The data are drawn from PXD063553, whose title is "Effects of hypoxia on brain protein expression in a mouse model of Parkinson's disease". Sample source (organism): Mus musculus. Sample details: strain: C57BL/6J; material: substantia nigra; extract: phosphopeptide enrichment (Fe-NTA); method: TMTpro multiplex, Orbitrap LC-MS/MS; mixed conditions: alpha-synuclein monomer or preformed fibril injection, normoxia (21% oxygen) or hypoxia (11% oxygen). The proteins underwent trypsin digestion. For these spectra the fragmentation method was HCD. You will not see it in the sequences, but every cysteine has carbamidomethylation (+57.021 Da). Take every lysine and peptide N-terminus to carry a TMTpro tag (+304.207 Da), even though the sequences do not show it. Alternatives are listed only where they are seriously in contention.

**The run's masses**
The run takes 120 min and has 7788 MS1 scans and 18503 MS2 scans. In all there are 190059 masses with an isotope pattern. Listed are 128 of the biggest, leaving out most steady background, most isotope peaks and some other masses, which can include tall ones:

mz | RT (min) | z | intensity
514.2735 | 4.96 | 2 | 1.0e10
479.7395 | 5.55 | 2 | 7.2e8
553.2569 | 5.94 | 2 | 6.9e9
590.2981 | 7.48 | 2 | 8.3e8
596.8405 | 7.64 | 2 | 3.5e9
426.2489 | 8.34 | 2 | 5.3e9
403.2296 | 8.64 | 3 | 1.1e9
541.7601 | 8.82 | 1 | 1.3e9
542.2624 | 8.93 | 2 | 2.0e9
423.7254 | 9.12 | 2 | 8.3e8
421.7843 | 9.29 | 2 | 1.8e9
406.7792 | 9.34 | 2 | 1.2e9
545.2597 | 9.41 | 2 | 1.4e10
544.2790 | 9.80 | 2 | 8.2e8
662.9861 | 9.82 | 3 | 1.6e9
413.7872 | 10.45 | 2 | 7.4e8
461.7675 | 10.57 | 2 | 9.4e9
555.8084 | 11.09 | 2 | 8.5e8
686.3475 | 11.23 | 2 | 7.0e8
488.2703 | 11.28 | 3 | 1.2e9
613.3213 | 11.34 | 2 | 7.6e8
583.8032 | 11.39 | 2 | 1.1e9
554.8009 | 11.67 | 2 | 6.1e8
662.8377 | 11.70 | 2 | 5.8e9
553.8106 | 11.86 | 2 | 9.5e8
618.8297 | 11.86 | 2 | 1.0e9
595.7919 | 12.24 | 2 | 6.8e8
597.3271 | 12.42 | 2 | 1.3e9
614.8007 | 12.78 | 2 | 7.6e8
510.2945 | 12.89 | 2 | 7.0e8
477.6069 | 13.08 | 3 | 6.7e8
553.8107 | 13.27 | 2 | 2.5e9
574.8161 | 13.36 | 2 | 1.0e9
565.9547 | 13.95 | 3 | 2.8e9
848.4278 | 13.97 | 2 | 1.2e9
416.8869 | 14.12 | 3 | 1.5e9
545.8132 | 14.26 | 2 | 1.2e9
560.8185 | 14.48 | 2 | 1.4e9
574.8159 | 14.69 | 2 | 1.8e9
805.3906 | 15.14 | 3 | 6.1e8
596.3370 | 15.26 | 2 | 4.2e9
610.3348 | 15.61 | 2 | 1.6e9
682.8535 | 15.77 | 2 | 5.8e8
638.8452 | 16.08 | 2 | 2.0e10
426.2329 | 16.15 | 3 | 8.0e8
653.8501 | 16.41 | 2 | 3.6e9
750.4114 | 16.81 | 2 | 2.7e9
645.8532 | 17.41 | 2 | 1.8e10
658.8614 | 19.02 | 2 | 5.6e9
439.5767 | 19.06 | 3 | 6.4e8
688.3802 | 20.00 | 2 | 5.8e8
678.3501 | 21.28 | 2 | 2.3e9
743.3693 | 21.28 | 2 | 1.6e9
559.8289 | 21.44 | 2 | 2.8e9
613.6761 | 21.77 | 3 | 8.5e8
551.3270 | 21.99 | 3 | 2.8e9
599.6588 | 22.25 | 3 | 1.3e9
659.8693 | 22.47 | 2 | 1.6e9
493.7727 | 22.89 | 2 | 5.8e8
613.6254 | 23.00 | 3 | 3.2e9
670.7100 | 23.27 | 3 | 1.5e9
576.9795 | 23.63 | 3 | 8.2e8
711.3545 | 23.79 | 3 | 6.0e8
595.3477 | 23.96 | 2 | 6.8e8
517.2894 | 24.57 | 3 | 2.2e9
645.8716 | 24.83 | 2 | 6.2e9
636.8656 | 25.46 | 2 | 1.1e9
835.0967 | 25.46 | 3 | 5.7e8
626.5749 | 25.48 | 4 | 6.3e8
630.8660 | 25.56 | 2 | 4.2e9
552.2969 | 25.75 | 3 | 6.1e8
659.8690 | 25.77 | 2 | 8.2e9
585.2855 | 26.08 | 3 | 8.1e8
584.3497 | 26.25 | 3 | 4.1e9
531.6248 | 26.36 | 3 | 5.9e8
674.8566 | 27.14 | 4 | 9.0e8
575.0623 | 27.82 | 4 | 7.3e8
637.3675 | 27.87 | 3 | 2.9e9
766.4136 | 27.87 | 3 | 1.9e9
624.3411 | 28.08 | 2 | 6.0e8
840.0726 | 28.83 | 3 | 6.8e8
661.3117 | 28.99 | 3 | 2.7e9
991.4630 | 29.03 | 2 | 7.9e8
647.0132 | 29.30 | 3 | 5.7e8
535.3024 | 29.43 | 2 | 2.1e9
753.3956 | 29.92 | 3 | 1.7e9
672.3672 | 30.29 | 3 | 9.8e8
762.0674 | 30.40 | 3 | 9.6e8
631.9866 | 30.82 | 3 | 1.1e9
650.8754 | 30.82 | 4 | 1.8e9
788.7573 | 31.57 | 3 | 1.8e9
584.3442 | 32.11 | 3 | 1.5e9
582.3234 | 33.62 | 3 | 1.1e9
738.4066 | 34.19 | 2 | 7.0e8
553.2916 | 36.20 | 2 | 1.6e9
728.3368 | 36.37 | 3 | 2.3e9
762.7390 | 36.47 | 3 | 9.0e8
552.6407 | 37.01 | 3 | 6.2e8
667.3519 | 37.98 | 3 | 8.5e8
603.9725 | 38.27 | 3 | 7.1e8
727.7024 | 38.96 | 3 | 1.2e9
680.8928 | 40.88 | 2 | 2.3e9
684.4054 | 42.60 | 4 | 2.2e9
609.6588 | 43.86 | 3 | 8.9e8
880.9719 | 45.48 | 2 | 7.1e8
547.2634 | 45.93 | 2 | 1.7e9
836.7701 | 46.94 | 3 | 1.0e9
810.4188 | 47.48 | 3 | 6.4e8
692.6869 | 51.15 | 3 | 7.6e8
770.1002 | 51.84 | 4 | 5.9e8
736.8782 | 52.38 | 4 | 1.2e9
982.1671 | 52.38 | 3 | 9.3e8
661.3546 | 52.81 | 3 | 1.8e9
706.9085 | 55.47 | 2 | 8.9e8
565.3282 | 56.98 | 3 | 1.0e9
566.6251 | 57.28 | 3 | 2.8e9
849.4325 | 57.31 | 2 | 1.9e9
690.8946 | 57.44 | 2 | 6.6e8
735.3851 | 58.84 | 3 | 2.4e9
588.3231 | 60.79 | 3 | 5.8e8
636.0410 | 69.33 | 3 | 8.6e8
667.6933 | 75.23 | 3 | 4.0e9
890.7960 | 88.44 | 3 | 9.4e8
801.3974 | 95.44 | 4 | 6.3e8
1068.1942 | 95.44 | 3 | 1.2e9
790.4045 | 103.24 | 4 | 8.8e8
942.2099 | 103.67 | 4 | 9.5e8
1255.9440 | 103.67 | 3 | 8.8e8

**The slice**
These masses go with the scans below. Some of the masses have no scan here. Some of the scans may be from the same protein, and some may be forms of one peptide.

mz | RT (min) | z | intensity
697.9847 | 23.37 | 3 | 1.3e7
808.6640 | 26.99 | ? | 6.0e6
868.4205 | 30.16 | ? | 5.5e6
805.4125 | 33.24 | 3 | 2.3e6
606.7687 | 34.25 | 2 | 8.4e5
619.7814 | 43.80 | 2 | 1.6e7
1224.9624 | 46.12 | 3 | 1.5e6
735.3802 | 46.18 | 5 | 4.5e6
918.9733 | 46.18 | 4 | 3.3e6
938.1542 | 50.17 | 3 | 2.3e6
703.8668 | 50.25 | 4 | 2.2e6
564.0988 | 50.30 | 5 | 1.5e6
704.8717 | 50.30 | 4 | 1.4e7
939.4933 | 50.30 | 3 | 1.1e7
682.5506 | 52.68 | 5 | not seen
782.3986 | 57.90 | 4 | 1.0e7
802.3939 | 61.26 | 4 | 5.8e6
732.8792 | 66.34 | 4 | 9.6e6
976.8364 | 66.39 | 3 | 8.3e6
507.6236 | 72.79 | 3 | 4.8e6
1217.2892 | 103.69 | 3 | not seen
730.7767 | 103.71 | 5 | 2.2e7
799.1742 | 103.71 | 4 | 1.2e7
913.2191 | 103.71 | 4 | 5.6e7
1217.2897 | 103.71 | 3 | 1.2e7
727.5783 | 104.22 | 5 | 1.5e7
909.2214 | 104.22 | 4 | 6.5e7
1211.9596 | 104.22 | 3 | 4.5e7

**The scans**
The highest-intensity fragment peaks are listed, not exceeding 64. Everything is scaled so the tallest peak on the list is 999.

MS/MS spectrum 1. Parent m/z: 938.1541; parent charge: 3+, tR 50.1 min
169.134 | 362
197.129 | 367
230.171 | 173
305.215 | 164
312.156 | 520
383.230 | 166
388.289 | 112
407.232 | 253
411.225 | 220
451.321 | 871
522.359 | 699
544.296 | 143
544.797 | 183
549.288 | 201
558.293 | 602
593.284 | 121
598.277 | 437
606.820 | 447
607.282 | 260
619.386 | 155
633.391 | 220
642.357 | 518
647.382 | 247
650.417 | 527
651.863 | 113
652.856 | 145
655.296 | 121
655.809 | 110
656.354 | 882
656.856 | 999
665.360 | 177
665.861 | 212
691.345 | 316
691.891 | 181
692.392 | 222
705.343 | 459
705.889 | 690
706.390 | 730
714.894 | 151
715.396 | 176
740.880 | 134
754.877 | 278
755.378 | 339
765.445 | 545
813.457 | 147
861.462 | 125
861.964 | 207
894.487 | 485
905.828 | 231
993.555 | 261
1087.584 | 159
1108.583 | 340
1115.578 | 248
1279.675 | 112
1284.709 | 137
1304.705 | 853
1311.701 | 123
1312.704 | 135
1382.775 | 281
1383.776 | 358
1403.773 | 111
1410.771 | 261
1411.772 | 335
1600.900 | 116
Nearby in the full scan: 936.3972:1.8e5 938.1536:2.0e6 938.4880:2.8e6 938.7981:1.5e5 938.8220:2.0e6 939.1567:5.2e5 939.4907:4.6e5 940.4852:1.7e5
Labelled peaks:
mz,ion
451.321,y1
522.359,y2
650.417,y3
765.445,y4
383.230,y4^2
894.487,y5
993.555,y6
1108.583,y7
1304.705,y9
652.856,y9^2
1403.773,y10
647.382,b3
607.282,b8^2
655.809,b9^2
705.343,b10^2
754.877,b11^2
633.391,y3-NH3
813.457,b5-H3PO4
407.232,b5-H3PO4^2
1115.578,b8-H3PO4
558.293,b8-H3PO4^2
598.277,b8-H2O^2
606.820,b9-H3PO4^2
1311.701,b10-H3PO4
656.354,b10-H3PO4^2
1410.771,b11-H3PO4
705.889,b11-H3PO4^2
861.462,b14-H3PO4^2
619.386,a3
169.134,int(PV-CO)
197.129,int(PV)
312.156,int(PVD)
411.225,int(VPVD)
655.296,int(PVDVED)
305.215,intact tag
656.856,b10-H3PO4^2 iso1
706.390,b11-H3PO4^2 iso1
755.378,b11^2 iso1
861.964,b14-H3PO4^2 iso1
1312.704,b10-H3PO4 iso1
1411.772,b11-H3PO4 iso1
Possible identities:
- GREPS[+79.9663]SSQPVVPVDVEDQAK [85%]
- GREPSSS[+79.9663]QPVVPVDVEDQAK [10%]
- GREPSS[+79.9663]SQPVVPVDVEDQAK [5%]
The peaks do not settle the modification site.

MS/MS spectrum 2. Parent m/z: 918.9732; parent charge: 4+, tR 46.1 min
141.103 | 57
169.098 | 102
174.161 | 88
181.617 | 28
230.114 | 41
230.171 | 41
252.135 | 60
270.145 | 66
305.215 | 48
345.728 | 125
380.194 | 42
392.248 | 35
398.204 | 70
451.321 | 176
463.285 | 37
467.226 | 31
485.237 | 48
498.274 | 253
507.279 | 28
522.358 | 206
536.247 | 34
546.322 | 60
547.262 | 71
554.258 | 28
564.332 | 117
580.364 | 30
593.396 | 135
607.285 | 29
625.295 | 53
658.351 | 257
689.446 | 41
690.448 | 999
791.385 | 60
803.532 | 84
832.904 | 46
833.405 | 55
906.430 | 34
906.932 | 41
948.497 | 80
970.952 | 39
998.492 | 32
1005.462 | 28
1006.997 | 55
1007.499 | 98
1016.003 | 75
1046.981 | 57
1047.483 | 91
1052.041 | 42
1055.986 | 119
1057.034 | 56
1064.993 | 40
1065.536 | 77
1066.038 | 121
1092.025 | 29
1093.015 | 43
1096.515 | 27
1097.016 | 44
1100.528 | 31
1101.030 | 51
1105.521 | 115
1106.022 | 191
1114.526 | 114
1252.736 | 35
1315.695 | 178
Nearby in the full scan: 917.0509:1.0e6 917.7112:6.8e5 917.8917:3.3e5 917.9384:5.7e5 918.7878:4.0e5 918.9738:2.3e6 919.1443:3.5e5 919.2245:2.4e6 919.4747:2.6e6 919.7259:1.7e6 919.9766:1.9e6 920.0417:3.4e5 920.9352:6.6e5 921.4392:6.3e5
Labelled peaks:
mz,ion
451.321,y1
522.358,y2
593.396,y3
690.448,y4
345.728,y4^2
803.532,y5
392.248,b1
463.285,b2
564.332,b3
948.497,b7
791.385,b13^2
906.430,b15^2
970.952,b16^2
1064.993,b18^2
1114.526,b19^2
546.322,b3-H2O
1315.695,b11-H3PO4
658.351,b11-H3PO4^2
832.904,b14-H2O^2
1005.462,b17-H2O^2
1016.003,b18-H3PO4^2
1055.986,b18-H2O^2
1065.536,b19-H3PO4^2
1105.521,b19-H2O^2
1106.022,b19-NH3^2
141.103,int(PA-CO)
169.098,int(PA)
230.114,int(TQ)
252.135,int(ATP-H2O)
270.145,int(ATP)
398.204,int(PATQ)
485.237,int(PATQS)
305.215,intact tag
833.405,b14-H2O^2 iso1
906.932,b15^2 iso1
1066.038,b19-H3PO4^2 iso1
Possible identities:
- SATPATDGRAT[+79.9663]PATEESTVPATQSSALPAAK [95%]

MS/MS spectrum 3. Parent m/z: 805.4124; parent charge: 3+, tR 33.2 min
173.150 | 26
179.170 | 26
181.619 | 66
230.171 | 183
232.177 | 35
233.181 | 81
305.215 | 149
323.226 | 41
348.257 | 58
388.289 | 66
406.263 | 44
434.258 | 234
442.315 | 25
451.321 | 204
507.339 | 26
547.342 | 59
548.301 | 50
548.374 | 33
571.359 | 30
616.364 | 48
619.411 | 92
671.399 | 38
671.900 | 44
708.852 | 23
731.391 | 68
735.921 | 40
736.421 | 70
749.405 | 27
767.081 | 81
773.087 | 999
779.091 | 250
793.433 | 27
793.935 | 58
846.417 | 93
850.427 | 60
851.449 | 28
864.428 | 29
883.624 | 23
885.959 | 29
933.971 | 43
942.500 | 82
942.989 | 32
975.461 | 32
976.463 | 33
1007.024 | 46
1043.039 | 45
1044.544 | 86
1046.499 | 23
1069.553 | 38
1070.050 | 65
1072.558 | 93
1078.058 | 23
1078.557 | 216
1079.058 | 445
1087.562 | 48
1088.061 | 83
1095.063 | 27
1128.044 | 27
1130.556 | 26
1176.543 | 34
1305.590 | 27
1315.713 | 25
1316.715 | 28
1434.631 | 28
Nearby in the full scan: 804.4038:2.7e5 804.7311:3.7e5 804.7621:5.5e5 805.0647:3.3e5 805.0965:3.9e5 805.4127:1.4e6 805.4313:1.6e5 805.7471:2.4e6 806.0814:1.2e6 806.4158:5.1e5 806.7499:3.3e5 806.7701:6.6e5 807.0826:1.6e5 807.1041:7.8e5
Labelled peaks: no assignments
Possible identities: no confident match

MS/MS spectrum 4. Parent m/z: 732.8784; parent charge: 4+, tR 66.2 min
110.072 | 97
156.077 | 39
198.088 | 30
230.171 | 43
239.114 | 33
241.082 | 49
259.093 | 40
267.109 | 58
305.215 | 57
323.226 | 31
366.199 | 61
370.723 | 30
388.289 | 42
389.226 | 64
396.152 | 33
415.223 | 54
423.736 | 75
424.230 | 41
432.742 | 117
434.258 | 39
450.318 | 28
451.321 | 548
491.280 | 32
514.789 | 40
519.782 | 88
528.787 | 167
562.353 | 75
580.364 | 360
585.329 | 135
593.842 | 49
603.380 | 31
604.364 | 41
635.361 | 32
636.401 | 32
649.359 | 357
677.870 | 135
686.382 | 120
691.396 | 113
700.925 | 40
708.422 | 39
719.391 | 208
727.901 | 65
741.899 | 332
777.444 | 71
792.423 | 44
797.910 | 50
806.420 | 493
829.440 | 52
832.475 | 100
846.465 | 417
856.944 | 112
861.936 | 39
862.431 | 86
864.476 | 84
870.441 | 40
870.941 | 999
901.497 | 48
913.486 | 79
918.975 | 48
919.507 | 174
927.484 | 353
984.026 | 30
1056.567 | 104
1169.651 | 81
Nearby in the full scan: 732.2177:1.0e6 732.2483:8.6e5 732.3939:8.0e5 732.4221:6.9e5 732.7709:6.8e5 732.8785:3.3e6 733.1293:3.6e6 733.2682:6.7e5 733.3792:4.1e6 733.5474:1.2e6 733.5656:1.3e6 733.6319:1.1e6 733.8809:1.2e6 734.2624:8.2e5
Labelled peaks:
mz,ion
451.321,y1
580.364,y2
708.422,y3
434.258,b1
491.280,b2
604.364,b3
719.391,b4
832.475,b5
919.507,b6
1056.567,b7
528.787,b7^2
1169.651,b8
585.329,b8^2
649.359,b9^2
677.870,b10^2
741.899,b11^2
806.420,b12^2
870.941,b13^2
927.484,b14^2
984.026,b15^2
562.353,y2-H2O
691.396,y3-NH3
777.444,y4-H3PO4
389.226,y4-H3PO4^2
864.476,y5-H3PO4
432.742,y5-H3PO4^2
901.497,b6-H2O
519.782,b7-H2O^2
797.910,b12-NH3^2
861.936,b13-H2O^2
862.431,b13-NH3^2
918.975,b14-NH3^2
241.082,int(EE-H2O)
259.093,int(EE)
110.072,H immonium
305.215,intact tag
Possible identities:
- EGLDISHLQGQEELLSS[+79.9663]QEK [95%]

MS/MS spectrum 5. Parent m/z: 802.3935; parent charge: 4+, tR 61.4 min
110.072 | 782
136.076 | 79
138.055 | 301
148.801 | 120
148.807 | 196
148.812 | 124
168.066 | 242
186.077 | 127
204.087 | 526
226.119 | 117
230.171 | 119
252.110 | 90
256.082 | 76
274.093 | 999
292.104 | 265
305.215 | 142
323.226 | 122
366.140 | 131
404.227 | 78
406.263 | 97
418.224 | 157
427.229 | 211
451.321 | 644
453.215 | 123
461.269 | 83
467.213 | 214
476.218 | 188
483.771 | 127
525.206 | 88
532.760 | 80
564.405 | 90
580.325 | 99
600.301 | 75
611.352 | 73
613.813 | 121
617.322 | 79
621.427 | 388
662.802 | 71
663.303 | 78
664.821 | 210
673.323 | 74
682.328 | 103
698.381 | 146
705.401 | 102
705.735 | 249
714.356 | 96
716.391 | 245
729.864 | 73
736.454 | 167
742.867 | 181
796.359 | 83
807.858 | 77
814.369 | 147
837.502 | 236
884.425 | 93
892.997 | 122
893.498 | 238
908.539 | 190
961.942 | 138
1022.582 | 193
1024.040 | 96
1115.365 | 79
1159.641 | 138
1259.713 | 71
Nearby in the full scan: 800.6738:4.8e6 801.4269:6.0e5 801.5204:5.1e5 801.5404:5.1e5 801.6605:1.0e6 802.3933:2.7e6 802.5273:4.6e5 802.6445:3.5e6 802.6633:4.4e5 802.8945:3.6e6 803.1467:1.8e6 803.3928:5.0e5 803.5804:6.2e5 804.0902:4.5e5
Labelled peaks:
mz,ion
451.321,y1
564.405,y2
621.427,y3
736.454,y4
837.502,y5
908.539,y6
1022.582,y7
1159.641,y8
580.325,y8^2
892.997,y14^2
525.206,b6^2
461.269,b2-H3PO4
814.369,b5-H3PO4
476.218,b6-H3PO4^2
532.760,b7-H3PO4^2
662.802,b9-H3PO4^2
110.072,H immonium
305.215,intact tag
663.303,b9-H3PO4^2 iso1
893.498,y14^2 iso1
Possible identities:
- SS[+79.9663]SS[+79.9663]VHLMEPQTTVVHNATDGIK [25%]
- S[+79.9663]SSS[+79.9663]VHLMEPQTTVVHNATDGIK [25%]
- S[+79.9663]SS[+79.9663]SVHLMEPQTTVVHNATDGIK [15%]
- SS[+79.9663]S[+79.9663]SVHLMEPQTTVVHNATDGIK [15%]
- anything else [20%]
The peaks do not settle the modification site.

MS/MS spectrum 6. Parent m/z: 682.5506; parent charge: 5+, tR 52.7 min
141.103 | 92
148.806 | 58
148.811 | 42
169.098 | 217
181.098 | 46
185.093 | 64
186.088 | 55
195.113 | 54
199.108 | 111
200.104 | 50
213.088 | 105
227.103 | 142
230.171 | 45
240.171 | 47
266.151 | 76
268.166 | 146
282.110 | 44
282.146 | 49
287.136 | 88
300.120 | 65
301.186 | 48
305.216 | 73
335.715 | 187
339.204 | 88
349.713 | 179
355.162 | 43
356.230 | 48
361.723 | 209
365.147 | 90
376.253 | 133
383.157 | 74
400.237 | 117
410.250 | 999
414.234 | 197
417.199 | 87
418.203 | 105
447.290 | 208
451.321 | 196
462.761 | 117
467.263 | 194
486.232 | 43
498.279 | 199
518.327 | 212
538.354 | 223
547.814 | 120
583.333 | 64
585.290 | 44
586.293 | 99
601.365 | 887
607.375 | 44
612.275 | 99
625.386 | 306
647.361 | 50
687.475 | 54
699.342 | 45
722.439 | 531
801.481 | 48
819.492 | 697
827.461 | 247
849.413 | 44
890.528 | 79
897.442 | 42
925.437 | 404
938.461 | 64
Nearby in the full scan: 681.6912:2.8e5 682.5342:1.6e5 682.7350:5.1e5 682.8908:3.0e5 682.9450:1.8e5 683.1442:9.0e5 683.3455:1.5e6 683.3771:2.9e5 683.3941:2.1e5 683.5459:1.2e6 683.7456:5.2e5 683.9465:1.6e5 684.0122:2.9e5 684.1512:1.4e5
Labelled peaks:
mz,ion
451.321,y1
538.354,y2
625.386,y3
722.439,y4
361.723,y4^2
819.492,y5
410.250,y5^2
890.528,y6
376.253,b1
447.290,b2
518.327,b3
699.342,b4
925.437,b6
607.375,y3-H2O
801.481,y5-H2O
601.365,b4-H3PO4
827.461,b6-H3PO4
897.442,a6
141.103,int(PA-CO)
169.098,int(PA)
185.093,int(PS)
186.088,int(GQ)
195.113,int(PP)
199.108,int(PE-CO)
200.104,int(AQ)
213.088,int(PD)
227.103,int(PE)
266.151,int(APP)
268.166,int(PAV)
282.110,int(PDS-H2O)
282.146,int(PPS)
287.136,int(TGQ)
300.120,int(PDS)
339.204,int(PAVA)
467.263,int(PAVAQ)
585.290,int(PDSTAL)
305.216,intact tag
Possible identities:
- AAAT[+79.9663]PEPAVAQPDSTALEGATGQAPPSSK [90%]

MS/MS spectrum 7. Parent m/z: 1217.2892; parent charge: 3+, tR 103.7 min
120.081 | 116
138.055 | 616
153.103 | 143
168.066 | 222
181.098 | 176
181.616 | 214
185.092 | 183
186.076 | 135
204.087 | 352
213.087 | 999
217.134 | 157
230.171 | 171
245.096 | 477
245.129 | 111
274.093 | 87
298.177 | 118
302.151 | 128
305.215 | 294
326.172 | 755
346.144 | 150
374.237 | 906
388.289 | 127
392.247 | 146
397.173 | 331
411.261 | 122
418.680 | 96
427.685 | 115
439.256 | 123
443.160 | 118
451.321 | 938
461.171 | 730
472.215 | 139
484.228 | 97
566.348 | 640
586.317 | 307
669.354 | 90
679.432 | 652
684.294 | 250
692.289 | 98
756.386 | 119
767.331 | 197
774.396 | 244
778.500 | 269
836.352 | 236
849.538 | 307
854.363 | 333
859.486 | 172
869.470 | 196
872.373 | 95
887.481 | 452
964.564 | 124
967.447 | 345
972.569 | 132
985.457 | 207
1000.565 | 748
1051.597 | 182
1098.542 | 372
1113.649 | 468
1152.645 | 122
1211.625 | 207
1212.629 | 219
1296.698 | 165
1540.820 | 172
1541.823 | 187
Labelled peaks:
mz,ion
451.321,y1
566.348,y2
679.432,y3
778.500,y4
849.538,y5
964.564,y6
1051.597,y7
1152.645,y8
1296.698,y10
1540.820,y12
472.215,b1
684.294,b3
872.373,b5
985.457,b6
1098.542,b7
1211.625,b8
586.317,b3-H3PO4
767.331,b4-H2O
774.396,b5-H3PO4
854.363,b5-H2O
887.481,b6-H3PO4
967.447,b6-H2O
1000.565,b7-H3PO4
1113.649,b8-H3PO4
185.092,int(PD-CO)
213.087,int(PD)
217.134,int(PF-CO)
245.096,int(PM[+15.9949])
245.129,int(PF)
302.151,int(PFG)
326.172,int(LPD)
346.144,int(PM[+15.9949]T)
439.256,int(LLPD)
461.171,int(PM[+15.9949]TD)
120.081,F immonium
305.215,intact tag
1212.629,b8 iso1
1541.823,y12 iso1
Possible identities:
- S[+79.9663]PDTSLLLPDLLPM[+15.9949]TDPFGSTSDAVIDK [99%]

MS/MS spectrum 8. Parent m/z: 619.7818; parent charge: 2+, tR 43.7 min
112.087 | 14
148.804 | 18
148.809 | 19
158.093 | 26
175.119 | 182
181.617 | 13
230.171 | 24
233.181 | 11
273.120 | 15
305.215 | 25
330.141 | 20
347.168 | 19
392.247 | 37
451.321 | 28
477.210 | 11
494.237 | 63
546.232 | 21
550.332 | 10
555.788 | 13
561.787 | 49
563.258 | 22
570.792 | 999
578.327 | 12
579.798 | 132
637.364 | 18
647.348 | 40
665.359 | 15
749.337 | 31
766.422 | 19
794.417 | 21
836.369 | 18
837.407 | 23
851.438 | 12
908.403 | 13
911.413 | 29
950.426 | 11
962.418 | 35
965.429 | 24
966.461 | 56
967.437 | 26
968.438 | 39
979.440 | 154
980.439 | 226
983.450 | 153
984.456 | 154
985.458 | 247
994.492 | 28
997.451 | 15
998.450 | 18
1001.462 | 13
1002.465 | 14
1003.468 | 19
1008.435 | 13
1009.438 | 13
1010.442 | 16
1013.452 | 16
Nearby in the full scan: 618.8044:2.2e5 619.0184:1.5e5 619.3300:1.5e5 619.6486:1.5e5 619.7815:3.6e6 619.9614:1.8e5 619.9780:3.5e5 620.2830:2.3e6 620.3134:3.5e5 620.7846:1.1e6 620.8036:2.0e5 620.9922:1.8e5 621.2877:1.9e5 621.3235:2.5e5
Labelled peaks:
mz,ion
175.119,y1
347.168,y3
494.237,y4
392.247,b1
578.327,b2
158.093,y1-NH3
273.120,y2-NH3
330.141,y3-NH3
477.210,y4-NH3
563.258,y5-H3PO4
749.337,y6-H3PO4
647.348,b3-H3PO4
794.417,b4-H3PO4
851.438,b5-H3PO4
966.461,b6-H3PO4
550.332,a2
570.792,prec-H3PO4^2
112.087,R-NH3 immonium
305.215,intact tag
Possible identities:
- SWS[+79.9663]FGDR [99%]

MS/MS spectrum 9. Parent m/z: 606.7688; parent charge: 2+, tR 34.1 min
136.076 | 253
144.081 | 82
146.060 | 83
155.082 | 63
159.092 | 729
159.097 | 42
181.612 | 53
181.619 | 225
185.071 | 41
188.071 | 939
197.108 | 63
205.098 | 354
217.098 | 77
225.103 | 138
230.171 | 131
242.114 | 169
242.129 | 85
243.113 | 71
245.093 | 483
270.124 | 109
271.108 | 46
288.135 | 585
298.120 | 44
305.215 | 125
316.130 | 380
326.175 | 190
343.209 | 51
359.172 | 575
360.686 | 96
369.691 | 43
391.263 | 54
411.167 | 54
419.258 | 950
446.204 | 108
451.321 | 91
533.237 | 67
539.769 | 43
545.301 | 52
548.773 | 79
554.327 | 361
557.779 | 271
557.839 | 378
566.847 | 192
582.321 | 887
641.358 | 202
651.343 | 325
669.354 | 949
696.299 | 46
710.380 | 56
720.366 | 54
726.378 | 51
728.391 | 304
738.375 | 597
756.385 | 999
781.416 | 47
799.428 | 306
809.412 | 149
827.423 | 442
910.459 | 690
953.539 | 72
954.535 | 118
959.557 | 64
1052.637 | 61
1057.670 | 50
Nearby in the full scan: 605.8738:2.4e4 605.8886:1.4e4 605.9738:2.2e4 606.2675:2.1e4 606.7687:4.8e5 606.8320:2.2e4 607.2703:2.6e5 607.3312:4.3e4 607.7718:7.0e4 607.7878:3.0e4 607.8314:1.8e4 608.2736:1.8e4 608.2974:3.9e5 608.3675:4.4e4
Labelled peaks:
mz,ion
205.098,y1
419.258,b1
582.321,b2
669.354,b3
756.385,b4
827.423,b5
288.135,y2-H3PO4
359.172,y3-H3PO4
446.204,y4-H3PO4
533.237,y5-H3PO4
696.299,y6-H3PO4
651.343,b3-H2O
738.375,b4-H2O
809.412,b5-H2O
910.459,b6-H3PO4
391.263,a1
554.327,a2
641.358,a3
728.391,a4
799.428,a5
557.779,prec-H3PO4^2
136.076,Y immonium
159.092,W immonium
305.215,intact tag
Possible identities:
- NYSSAT[+79.9663]W [99%]

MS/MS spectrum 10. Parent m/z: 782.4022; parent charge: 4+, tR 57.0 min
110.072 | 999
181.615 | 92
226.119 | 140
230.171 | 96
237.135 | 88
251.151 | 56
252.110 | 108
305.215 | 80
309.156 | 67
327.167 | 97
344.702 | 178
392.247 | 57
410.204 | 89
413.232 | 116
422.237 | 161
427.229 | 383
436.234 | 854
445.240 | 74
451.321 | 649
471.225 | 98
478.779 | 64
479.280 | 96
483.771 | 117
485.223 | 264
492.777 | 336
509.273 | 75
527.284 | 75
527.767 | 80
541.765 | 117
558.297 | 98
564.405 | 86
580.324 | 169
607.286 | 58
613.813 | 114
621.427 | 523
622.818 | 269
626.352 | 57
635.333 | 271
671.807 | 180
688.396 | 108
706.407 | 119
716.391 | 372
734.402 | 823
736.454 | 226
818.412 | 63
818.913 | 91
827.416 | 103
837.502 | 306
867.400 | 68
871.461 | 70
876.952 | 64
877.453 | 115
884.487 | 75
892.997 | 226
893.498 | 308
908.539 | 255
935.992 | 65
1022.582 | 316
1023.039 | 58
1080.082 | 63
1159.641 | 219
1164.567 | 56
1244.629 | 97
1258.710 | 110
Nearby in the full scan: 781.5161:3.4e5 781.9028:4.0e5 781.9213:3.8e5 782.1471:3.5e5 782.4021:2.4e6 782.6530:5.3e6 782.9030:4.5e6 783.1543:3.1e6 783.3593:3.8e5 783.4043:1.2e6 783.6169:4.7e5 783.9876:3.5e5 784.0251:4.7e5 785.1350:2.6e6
Labelled peaks:
mz,ion
451.321,y1
564.405,y2
621.427,y3
736.454,y4
837.502,y5
908.539,y6
1022.582,y7
1159.641,y8
580.324,y8^2
1258.710,y9
892.997,y14^2
1023.039,y16^2
392.247,b1
479.280,b2
485.223,b6^2
541.765,b7^2
607.286,b8^2
671.807,b9^2
884.487,y14-NH3^2
635.333,b4-H3PO4
734.402,b5-H3PO4
871.461,b6-H3PO4
436.234,b6-H3PO4^2
492.777,b7-H3PO4^2
558.297,b8-H3PO4^2
1244.629,b9-H3PO4
622.818,b9-H3PO4^2
226.119,int(PQ)
237.135,int(VH)
251.151,int(HL)
252.110,int(HN)
309.156,int(PQT-H2O)
327.167,int(PQT)
471.225,int(LMEP)
527.284,int(PQTTV)
626.352,int(PQTTVV)
110.072,H immonium
305.215,intact tag
893.498,y14^2 iso1
Possible identities:
- SSSS[+79.9663]VHLMEPQTTVVHNATDGIK [50%]
- SSS[+79.9663]SVHLMEPQTTVVHNATDGIK [45%]
The peaks do not settle the modification site.

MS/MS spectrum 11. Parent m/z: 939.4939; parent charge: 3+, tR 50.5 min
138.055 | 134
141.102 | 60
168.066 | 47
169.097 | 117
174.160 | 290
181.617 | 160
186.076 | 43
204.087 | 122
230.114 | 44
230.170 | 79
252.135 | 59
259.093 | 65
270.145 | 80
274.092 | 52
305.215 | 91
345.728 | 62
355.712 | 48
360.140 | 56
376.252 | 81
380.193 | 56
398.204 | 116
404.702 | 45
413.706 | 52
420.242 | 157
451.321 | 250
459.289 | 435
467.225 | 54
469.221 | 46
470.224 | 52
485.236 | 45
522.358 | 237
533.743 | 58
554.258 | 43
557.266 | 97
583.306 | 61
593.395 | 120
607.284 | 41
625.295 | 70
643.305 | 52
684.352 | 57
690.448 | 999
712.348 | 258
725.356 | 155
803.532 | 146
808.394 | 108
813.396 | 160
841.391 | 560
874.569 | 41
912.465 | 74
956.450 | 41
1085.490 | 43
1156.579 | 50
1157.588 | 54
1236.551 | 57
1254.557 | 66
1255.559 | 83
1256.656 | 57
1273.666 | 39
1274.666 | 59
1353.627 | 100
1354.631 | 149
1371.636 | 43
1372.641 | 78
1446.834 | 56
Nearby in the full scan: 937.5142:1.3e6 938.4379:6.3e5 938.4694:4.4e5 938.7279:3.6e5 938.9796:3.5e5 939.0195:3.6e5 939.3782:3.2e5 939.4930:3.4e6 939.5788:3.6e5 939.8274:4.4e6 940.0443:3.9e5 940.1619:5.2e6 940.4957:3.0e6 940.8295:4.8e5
Relative to scan 2, this peptide measures about 856.40 Da lighter. Shared peaks include that scan's y1, y2, y3, y4, y4^2 and y5.
Labelled peaks:
mz,ion
451.321,y1
522.358,y2
593.395,y3
690.448,y4
345.728,y4^2
803.532,y5
874.569,y6
376.252,b1
557.266,b2
725.356,b4
1371.636,b10
459.289,b2-H3PO4
808.394,b5-H2O
1254.557,b9-H2O
1273.666,b10-H3PO4
1353.627,b10-H2O
141.102,int(PA-CO)
169.097,int(PA)
230.114,int(TQ)
252.135,int(PAT-H2O)
259.093,int(EE)
270.145,int(PAT)
360.140,int(TEE)
398.204,int(PATQ)
485.236,int(PATQS)
305.215,intact tag
1255.559,b9-H2O iso1
1274.666,b10-H3PO4 iso1
1354.631,b10-H2O iso1
Possible identities:
- AT[+79.9663]PATEESTVPATQSSALPAAK [90%]

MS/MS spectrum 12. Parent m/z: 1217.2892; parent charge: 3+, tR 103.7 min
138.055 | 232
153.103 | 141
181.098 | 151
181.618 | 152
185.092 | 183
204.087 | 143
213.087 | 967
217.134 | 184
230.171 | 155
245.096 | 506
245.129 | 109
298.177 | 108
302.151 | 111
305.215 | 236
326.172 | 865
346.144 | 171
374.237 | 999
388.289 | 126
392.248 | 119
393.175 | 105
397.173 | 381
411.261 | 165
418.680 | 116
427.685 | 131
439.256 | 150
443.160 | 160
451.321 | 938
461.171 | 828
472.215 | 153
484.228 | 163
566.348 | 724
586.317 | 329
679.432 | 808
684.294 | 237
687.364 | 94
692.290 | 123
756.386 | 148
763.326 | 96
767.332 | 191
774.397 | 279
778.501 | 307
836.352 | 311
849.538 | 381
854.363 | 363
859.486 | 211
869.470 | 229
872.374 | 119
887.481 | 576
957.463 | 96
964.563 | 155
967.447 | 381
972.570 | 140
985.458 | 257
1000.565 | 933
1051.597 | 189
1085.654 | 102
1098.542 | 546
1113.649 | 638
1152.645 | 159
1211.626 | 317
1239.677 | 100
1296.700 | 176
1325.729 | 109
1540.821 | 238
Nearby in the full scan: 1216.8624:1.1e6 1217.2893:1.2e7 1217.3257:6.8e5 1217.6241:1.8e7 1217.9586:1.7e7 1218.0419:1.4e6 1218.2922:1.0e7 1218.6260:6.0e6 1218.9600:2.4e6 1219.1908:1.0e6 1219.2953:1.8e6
The same precursor as scan 7 and at about the same time. The peaks in common include that scan's y3, y4, y5, y6, y7, y8, y10 and y12.
Labelled peaks:
mz,ion
451.321,y1
566.348,y2
679.432,y3
778.501,y4
849.538,y5
964.563,y6
1051.597,y7
1152.645,y8
1239.677,y9
1296.700,y10
1540.821,y12
472.215,b1
684.294,b3
872.374,b5
985.458,b6
1098.542,b7
1211.626,b8
586.317,b3-H3PO4
687.364,b4-H3PO4
767.332,b4-H2O
774.397,b5-H3PO4
854.363,b5-H2O
887.481,b6-H3PO4
967.447,b6-H2O
1000.565,b7-H3PO4
1113.649,b8-H3PO4
1325.729,b10-H3PO4
957.463,a6
185.092,int(PD-CO)
213.087,int(PD)
217.134,int(PF-CO)
245.096,int(PM[+15.9949])
245.129,int(PF)
302.151,int(PFG)
326.172,int(LPD)
346.144,int(PM[+15.9949]T)
393.175,int(FGST)
439.256,int(LLPD)
461.171,int(PM[+15.9949]TD)
305.215,intact tag
Possible identities:
- S[+79.9663]PDTSLLLPDLLPM[+15.9949]TDPFGSTSDAVIDK [99%]

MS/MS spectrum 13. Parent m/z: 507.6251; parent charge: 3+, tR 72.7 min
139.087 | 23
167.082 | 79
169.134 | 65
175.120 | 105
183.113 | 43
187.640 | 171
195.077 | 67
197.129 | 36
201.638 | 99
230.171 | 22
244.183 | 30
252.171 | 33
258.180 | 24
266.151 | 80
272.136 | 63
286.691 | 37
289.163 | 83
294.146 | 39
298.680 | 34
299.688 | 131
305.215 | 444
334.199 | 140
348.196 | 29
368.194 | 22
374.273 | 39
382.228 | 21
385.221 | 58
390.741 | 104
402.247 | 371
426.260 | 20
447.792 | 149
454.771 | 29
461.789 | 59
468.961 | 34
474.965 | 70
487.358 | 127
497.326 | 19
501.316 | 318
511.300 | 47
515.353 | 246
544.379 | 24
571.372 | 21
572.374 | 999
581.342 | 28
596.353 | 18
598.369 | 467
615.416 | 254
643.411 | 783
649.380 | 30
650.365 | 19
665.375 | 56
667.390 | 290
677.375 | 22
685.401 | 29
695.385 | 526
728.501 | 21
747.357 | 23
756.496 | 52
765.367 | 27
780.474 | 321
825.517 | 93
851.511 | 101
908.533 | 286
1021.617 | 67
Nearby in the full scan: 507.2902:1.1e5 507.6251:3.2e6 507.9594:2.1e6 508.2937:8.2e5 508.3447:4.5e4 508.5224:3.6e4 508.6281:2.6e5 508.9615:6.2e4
Labelled peaks: no assignments
Possible identities: none found

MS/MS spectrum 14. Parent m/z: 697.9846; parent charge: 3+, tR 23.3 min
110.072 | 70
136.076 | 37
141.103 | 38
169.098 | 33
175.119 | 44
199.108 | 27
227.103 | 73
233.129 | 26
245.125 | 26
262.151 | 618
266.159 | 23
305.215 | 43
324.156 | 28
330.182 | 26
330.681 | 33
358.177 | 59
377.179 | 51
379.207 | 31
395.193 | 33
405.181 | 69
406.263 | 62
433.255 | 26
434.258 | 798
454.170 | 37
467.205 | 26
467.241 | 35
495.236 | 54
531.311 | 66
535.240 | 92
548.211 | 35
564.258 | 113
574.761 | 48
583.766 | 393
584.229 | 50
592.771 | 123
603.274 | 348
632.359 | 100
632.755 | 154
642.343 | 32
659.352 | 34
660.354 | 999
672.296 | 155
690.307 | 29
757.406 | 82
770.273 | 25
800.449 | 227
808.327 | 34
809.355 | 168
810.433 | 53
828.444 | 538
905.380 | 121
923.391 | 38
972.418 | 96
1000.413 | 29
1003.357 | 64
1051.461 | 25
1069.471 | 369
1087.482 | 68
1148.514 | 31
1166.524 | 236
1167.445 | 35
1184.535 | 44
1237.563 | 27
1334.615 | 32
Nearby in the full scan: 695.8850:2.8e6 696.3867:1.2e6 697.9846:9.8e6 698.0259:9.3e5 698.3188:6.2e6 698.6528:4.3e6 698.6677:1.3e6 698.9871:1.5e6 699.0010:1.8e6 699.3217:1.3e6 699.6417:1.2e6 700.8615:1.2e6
Labelled peaks:
mz,ion
175.119,y1
262.151,y2
377.179,y3
603.274,y5
770.273,y6
454.170,y7^2
1167.445,y9
584.229,y9^2
632.755,y10^2
434.258,b1
531.311,b2
660.354,b3
757.406,b4
828.444,b5
245.125,y2-NH3
672.296,y6-H3PO4
809.355,y7-H3PO4
405.181,y7-H3PO4^2
972.418,y8-H3PO4
1069.471,y9-H3PO4
535.240,y9-H3PO4^2
1166.524,y10-H3PO4
583.766,y10-H3PO4^2
1237.563,y11-H3PO4
1334.615,y12-H3PO4
642.343,b3-H2O
810.433,b5-H2O
406.263,a1
632.359,a3
800.449,a5
141.103,int(PA-CO)
169.098,int(PA)
199.108,int(PE-CO)
227.103,int(PE)
324.156,int(PEP)
358.177,int(PPY)
395.193,int(PEPA)
495.236,int(PPYH)
110.072,H immonium
136.076,Y immonium
305.215,intact tag
Possible identities:
- EPEPAPPYHS[+79.9663]PEDSR [99%]

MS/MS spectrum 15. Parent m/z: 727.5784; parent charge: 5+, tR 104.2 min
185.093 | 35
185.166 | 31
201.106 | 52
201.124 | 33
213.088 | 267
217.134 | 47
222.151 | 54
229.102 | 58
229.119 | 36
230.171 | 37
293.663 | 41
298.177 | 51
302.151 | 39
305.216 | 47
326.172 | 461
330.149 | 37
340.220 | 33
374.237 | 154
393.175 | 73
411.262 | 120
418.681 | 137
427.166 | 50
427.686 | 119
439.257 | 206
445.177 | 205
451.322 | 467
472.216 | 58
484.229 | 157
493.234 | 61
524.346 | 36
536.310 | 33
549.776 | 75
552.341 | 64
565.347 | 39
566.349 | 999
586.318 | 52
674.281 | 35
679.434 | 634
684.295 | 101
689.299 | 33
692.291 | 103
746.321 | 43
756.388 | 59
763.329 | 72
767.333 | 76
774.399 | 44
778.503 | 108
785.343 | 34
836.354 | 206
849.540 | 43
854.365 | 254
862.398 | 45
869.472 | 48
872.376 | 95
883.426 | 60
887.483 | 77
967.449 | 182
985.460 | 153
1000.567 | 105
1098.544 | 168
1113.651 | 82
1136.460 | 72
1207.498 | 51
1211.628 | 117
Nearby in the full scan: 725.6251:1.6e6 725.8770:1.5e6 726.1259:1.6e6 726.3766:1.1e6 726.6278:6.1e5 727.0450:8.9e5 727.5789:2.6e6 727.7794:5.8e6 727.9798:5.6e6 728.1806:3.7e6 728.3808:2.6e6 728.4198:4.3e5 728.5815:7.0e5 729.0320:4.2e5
Compared with scan 7, this peptide measures about 15.99 Da lighter. Shared peaks include scan 7's b6, b7, b8, y1, y2, y3, y4 and y5.
Labelled peaks:
mz,ion
451.322,y1
566.349,y2
679.434,y3
340.220,y3^2
778.503,y4
849.540,y5
472.216,b1
684.295,b3
785.343,b4
872.376,b5
985.460,b6
1098.544,b7
1211.628,b8
586.318,b3-H3PO4
767.333,b4-H2O
774.399,b5-H3PO4
854.365,b5-H2O
887.483,b6-H3PO4
967.449,b6-H2O
1000.567,b7-H3PO4
1113.651,b8-H3PO4
185.093,int(PD-CO)
201.106,int(PM-CO)
201.124,int(SL)
213.088,int(PD)
229.102,int(PM)
229.119,int(DL)
302.151,int(PFG)
326.172,int(LPD)
330.149,int(PMT)
393.175,int(FGST)
439.257,int(LLPD)
445.177,int(PMTD)
536.310,int(PDLLP)
689.299,int(PMTDPF)
305.216,intact tag
Possible identities:
- S[+79.9663]PDTSLLLPDLLPMTDPFGSTSDAVIDK [90%]

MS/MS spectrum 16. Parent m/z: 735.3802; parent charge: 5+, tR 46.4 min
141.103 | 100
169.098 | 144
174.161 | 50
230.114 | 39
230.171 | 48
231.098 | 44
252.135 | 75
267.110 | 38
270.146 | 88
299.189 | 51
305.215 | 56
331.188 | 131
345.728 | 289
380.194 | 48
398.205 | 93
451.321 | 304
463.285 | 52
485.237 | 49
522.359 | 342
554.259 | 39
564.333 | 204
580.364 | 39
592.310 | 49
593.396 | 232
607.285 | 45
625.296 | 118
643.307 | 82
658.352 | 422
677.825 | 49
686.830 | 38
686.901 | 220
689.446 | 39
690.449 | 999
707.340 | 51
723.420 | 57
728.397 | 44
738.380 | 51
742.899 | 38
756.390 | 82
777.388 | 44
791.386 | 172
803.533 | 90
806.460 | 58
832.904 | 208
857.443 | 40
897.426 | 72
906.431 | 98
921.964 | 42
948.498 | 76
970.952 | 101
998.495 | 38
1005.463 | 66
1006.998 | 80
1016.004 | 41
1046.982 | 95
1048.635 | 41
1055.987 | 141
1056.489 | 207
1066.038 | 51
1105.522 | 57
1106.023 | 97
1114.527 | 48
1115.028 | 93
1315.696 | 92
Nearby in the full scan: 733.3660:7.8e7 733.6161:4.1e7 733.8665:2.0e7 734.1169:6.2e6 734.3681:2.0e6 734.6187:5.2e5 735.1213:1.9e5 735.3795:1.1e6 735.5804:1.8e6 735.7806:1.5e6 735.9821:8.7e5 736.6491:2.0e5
Same neutral mass as scan 2, at another charge and at about the same time. Recurring here: scan 2's b16^2, b19^2, y1, y2, y3, y4, y4^2 and y5.
Labelled peaks:
mz,ion
451.321,y1
522.359,y2
593.396,y3
690.449,y4
345.728,y4^2
803.533,y5
1048.635,y8
723.420,y12^2
463.285,b2
564.333,b3
948.498,b7
707.340,b11^2
791.386,b13^2
906.431,b15^2
970.952,b16^2
1114.527,b19^2
1315.696,b11-H3PO4
658.352,b11-H3PO4^2
832.904,b14-H2O^2
857.443,b15-H3PO4^2
897.426,b15-H2O^2
921.964,b16-H3PO4^2
1005.463,b17-H2O^2
1016.004,b18-H3PO4^2
1055.987,b18-H2O^2
1056.489,b18-NH3^2
1105.522,b19-H2O^2
1106.023,b19-NH3^2
141.103,int(PA-CO)
169.098,int(PA)
230.114,int(TQ)
231.098,int(TE)
252.135,int(ATP-H2O)
270.146,int(ATP)
398.205,int(PATQ)
485.237,int(PATQS)
305.215,intact tag
1115.028,b19^2 iso1
Possible identities:
- SATPATDGRAT[+79.9663]PATEESTVPATQSSALPAAK [95%]

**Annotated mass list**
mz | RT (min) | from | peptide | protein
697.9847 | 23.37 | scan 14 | EPEPAPPYHS[+79.9663]PEDSR | Kcnq2
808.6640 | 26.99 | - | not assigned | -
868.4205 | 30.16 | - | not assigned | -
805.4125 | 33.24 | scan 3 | not assigned | -
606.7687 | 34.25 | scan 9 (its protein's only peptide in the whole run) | NYSSAT[+79.9663]W | Map3k13 (rests on one peptide)
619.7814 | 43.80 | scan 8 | SWS[+79.9663]FGDR | Kcnq2
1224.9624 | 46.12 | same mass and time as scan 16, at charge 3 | SATPATDGRAT[+79.9663]PATEESTVPATQSSALPAAK | Camkv
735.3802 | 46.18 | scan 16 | SATPATDGRAT[+79.9663]PATEESTVPATQSSALPAAK | Camkv
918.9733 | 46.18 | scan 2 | SATPATDGRAT[+79.9663]PATEESTVPATQSSALPAAK | Camkv
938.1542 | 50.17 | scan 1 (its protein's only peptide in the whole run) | GREPS[+79.9663]SSQPVVPVDVEDQAK (site uncertain) | Pbxip1 (rests on one peptide)
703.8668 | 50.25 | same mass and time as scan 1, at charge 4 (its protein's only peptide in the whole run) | GREPS[+79.9663]SSQPVVPVDVEDQAK (site uncertain) | Pbxip1 (rests on one peptide)
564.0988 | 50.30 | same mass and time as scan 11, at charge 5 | AT[+79.9663]PATEESTVPATQSSALPAAK | Camkv
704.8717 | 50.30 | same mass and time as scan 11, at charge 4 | AT[+79.9663]PATEESTVPATQSSALPAAK | Camkv
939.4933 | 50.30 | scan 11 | AT[+79.9663]PATEESTVPATQSSALPAAK | Camkv
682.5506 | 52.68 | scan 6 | AAAT[+79.9663]PEPAVAQPDSTALEGATGQAPPSSK | Camkv
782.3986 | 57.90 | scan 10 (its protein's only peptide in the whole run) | SSSS[+79.9663]VHLMEPQTTVVHNATDGIK (site uncertain) | Camk2g (rests on one peptide)
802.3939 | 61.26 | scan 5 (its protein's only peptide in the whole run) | SS[+79.9663]SS[+79.9663]VHLMEPQTTVVHNATDGIK (site uncertain) | Camk2g (rests on one peptide)
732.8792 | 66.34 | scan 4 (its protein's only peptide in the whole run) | EGLDISHLQGQEELLSS[+79.9663]QEK | Slc12a2 (rests on one peptide)
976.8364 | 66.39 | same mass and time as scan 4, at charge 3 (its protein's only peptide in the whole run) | EGLDISHLQGQEELLSS[+79.9663]QEK | Slc12a2 (rests on one peptide)
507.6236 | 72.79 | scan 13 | not assigned | -
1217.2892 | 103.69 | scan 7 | S[+79.9663]PDTSLLLPDLLPM[+15.9949]TDPFGSTSDAVIDK | Aak1
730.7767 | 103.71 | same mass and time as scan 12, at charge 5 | S[+79.9663]PDTSLLLPDLLPM[+15.9949]TDPFGSTSDAVIDK | Aak1
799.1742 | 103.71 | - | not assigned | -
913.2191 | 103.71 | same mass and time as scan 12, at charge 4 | S[+79.9663]PDTSLLLPDLLPM[+15.9949]TDPFGSTSDAVIDK | Aak1
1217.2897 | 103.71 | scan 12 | S[+79.9663]PDTSLLLPDLLPM[+15.9949]TDPFGSTSDAVIDK | Aak1
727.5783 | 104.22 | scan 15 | S[+79.9663]PDTSLLLPDLLPMTDPFGSTSDAVIDK | Aak1
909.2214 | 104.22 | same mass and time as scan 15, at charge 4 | S[+79.9663]PDTSLLLPDLLPMTDPFGSTSDAVIDK | Aak1
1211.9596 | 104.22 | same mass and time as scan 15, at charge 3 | S[+79.9663]PDTSLLLPDLLPMTDPFGSTSDAVIDK | Aak1

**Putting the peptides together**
- Scans 2, 6, 11 and 16: 3 peptides of CaM kinase-like vesicle-associated protein (Camkv, Q3UHL1). These scans cover residues 436-495 of its 512 residues.
- Scans 8 and 14: 2 peptides of Potassium voltage-gated channel subfamily KQT member 2 (Kcnq2, Q9Z351). These scans cover residues 455-461 and 672-686 of its 759 residues.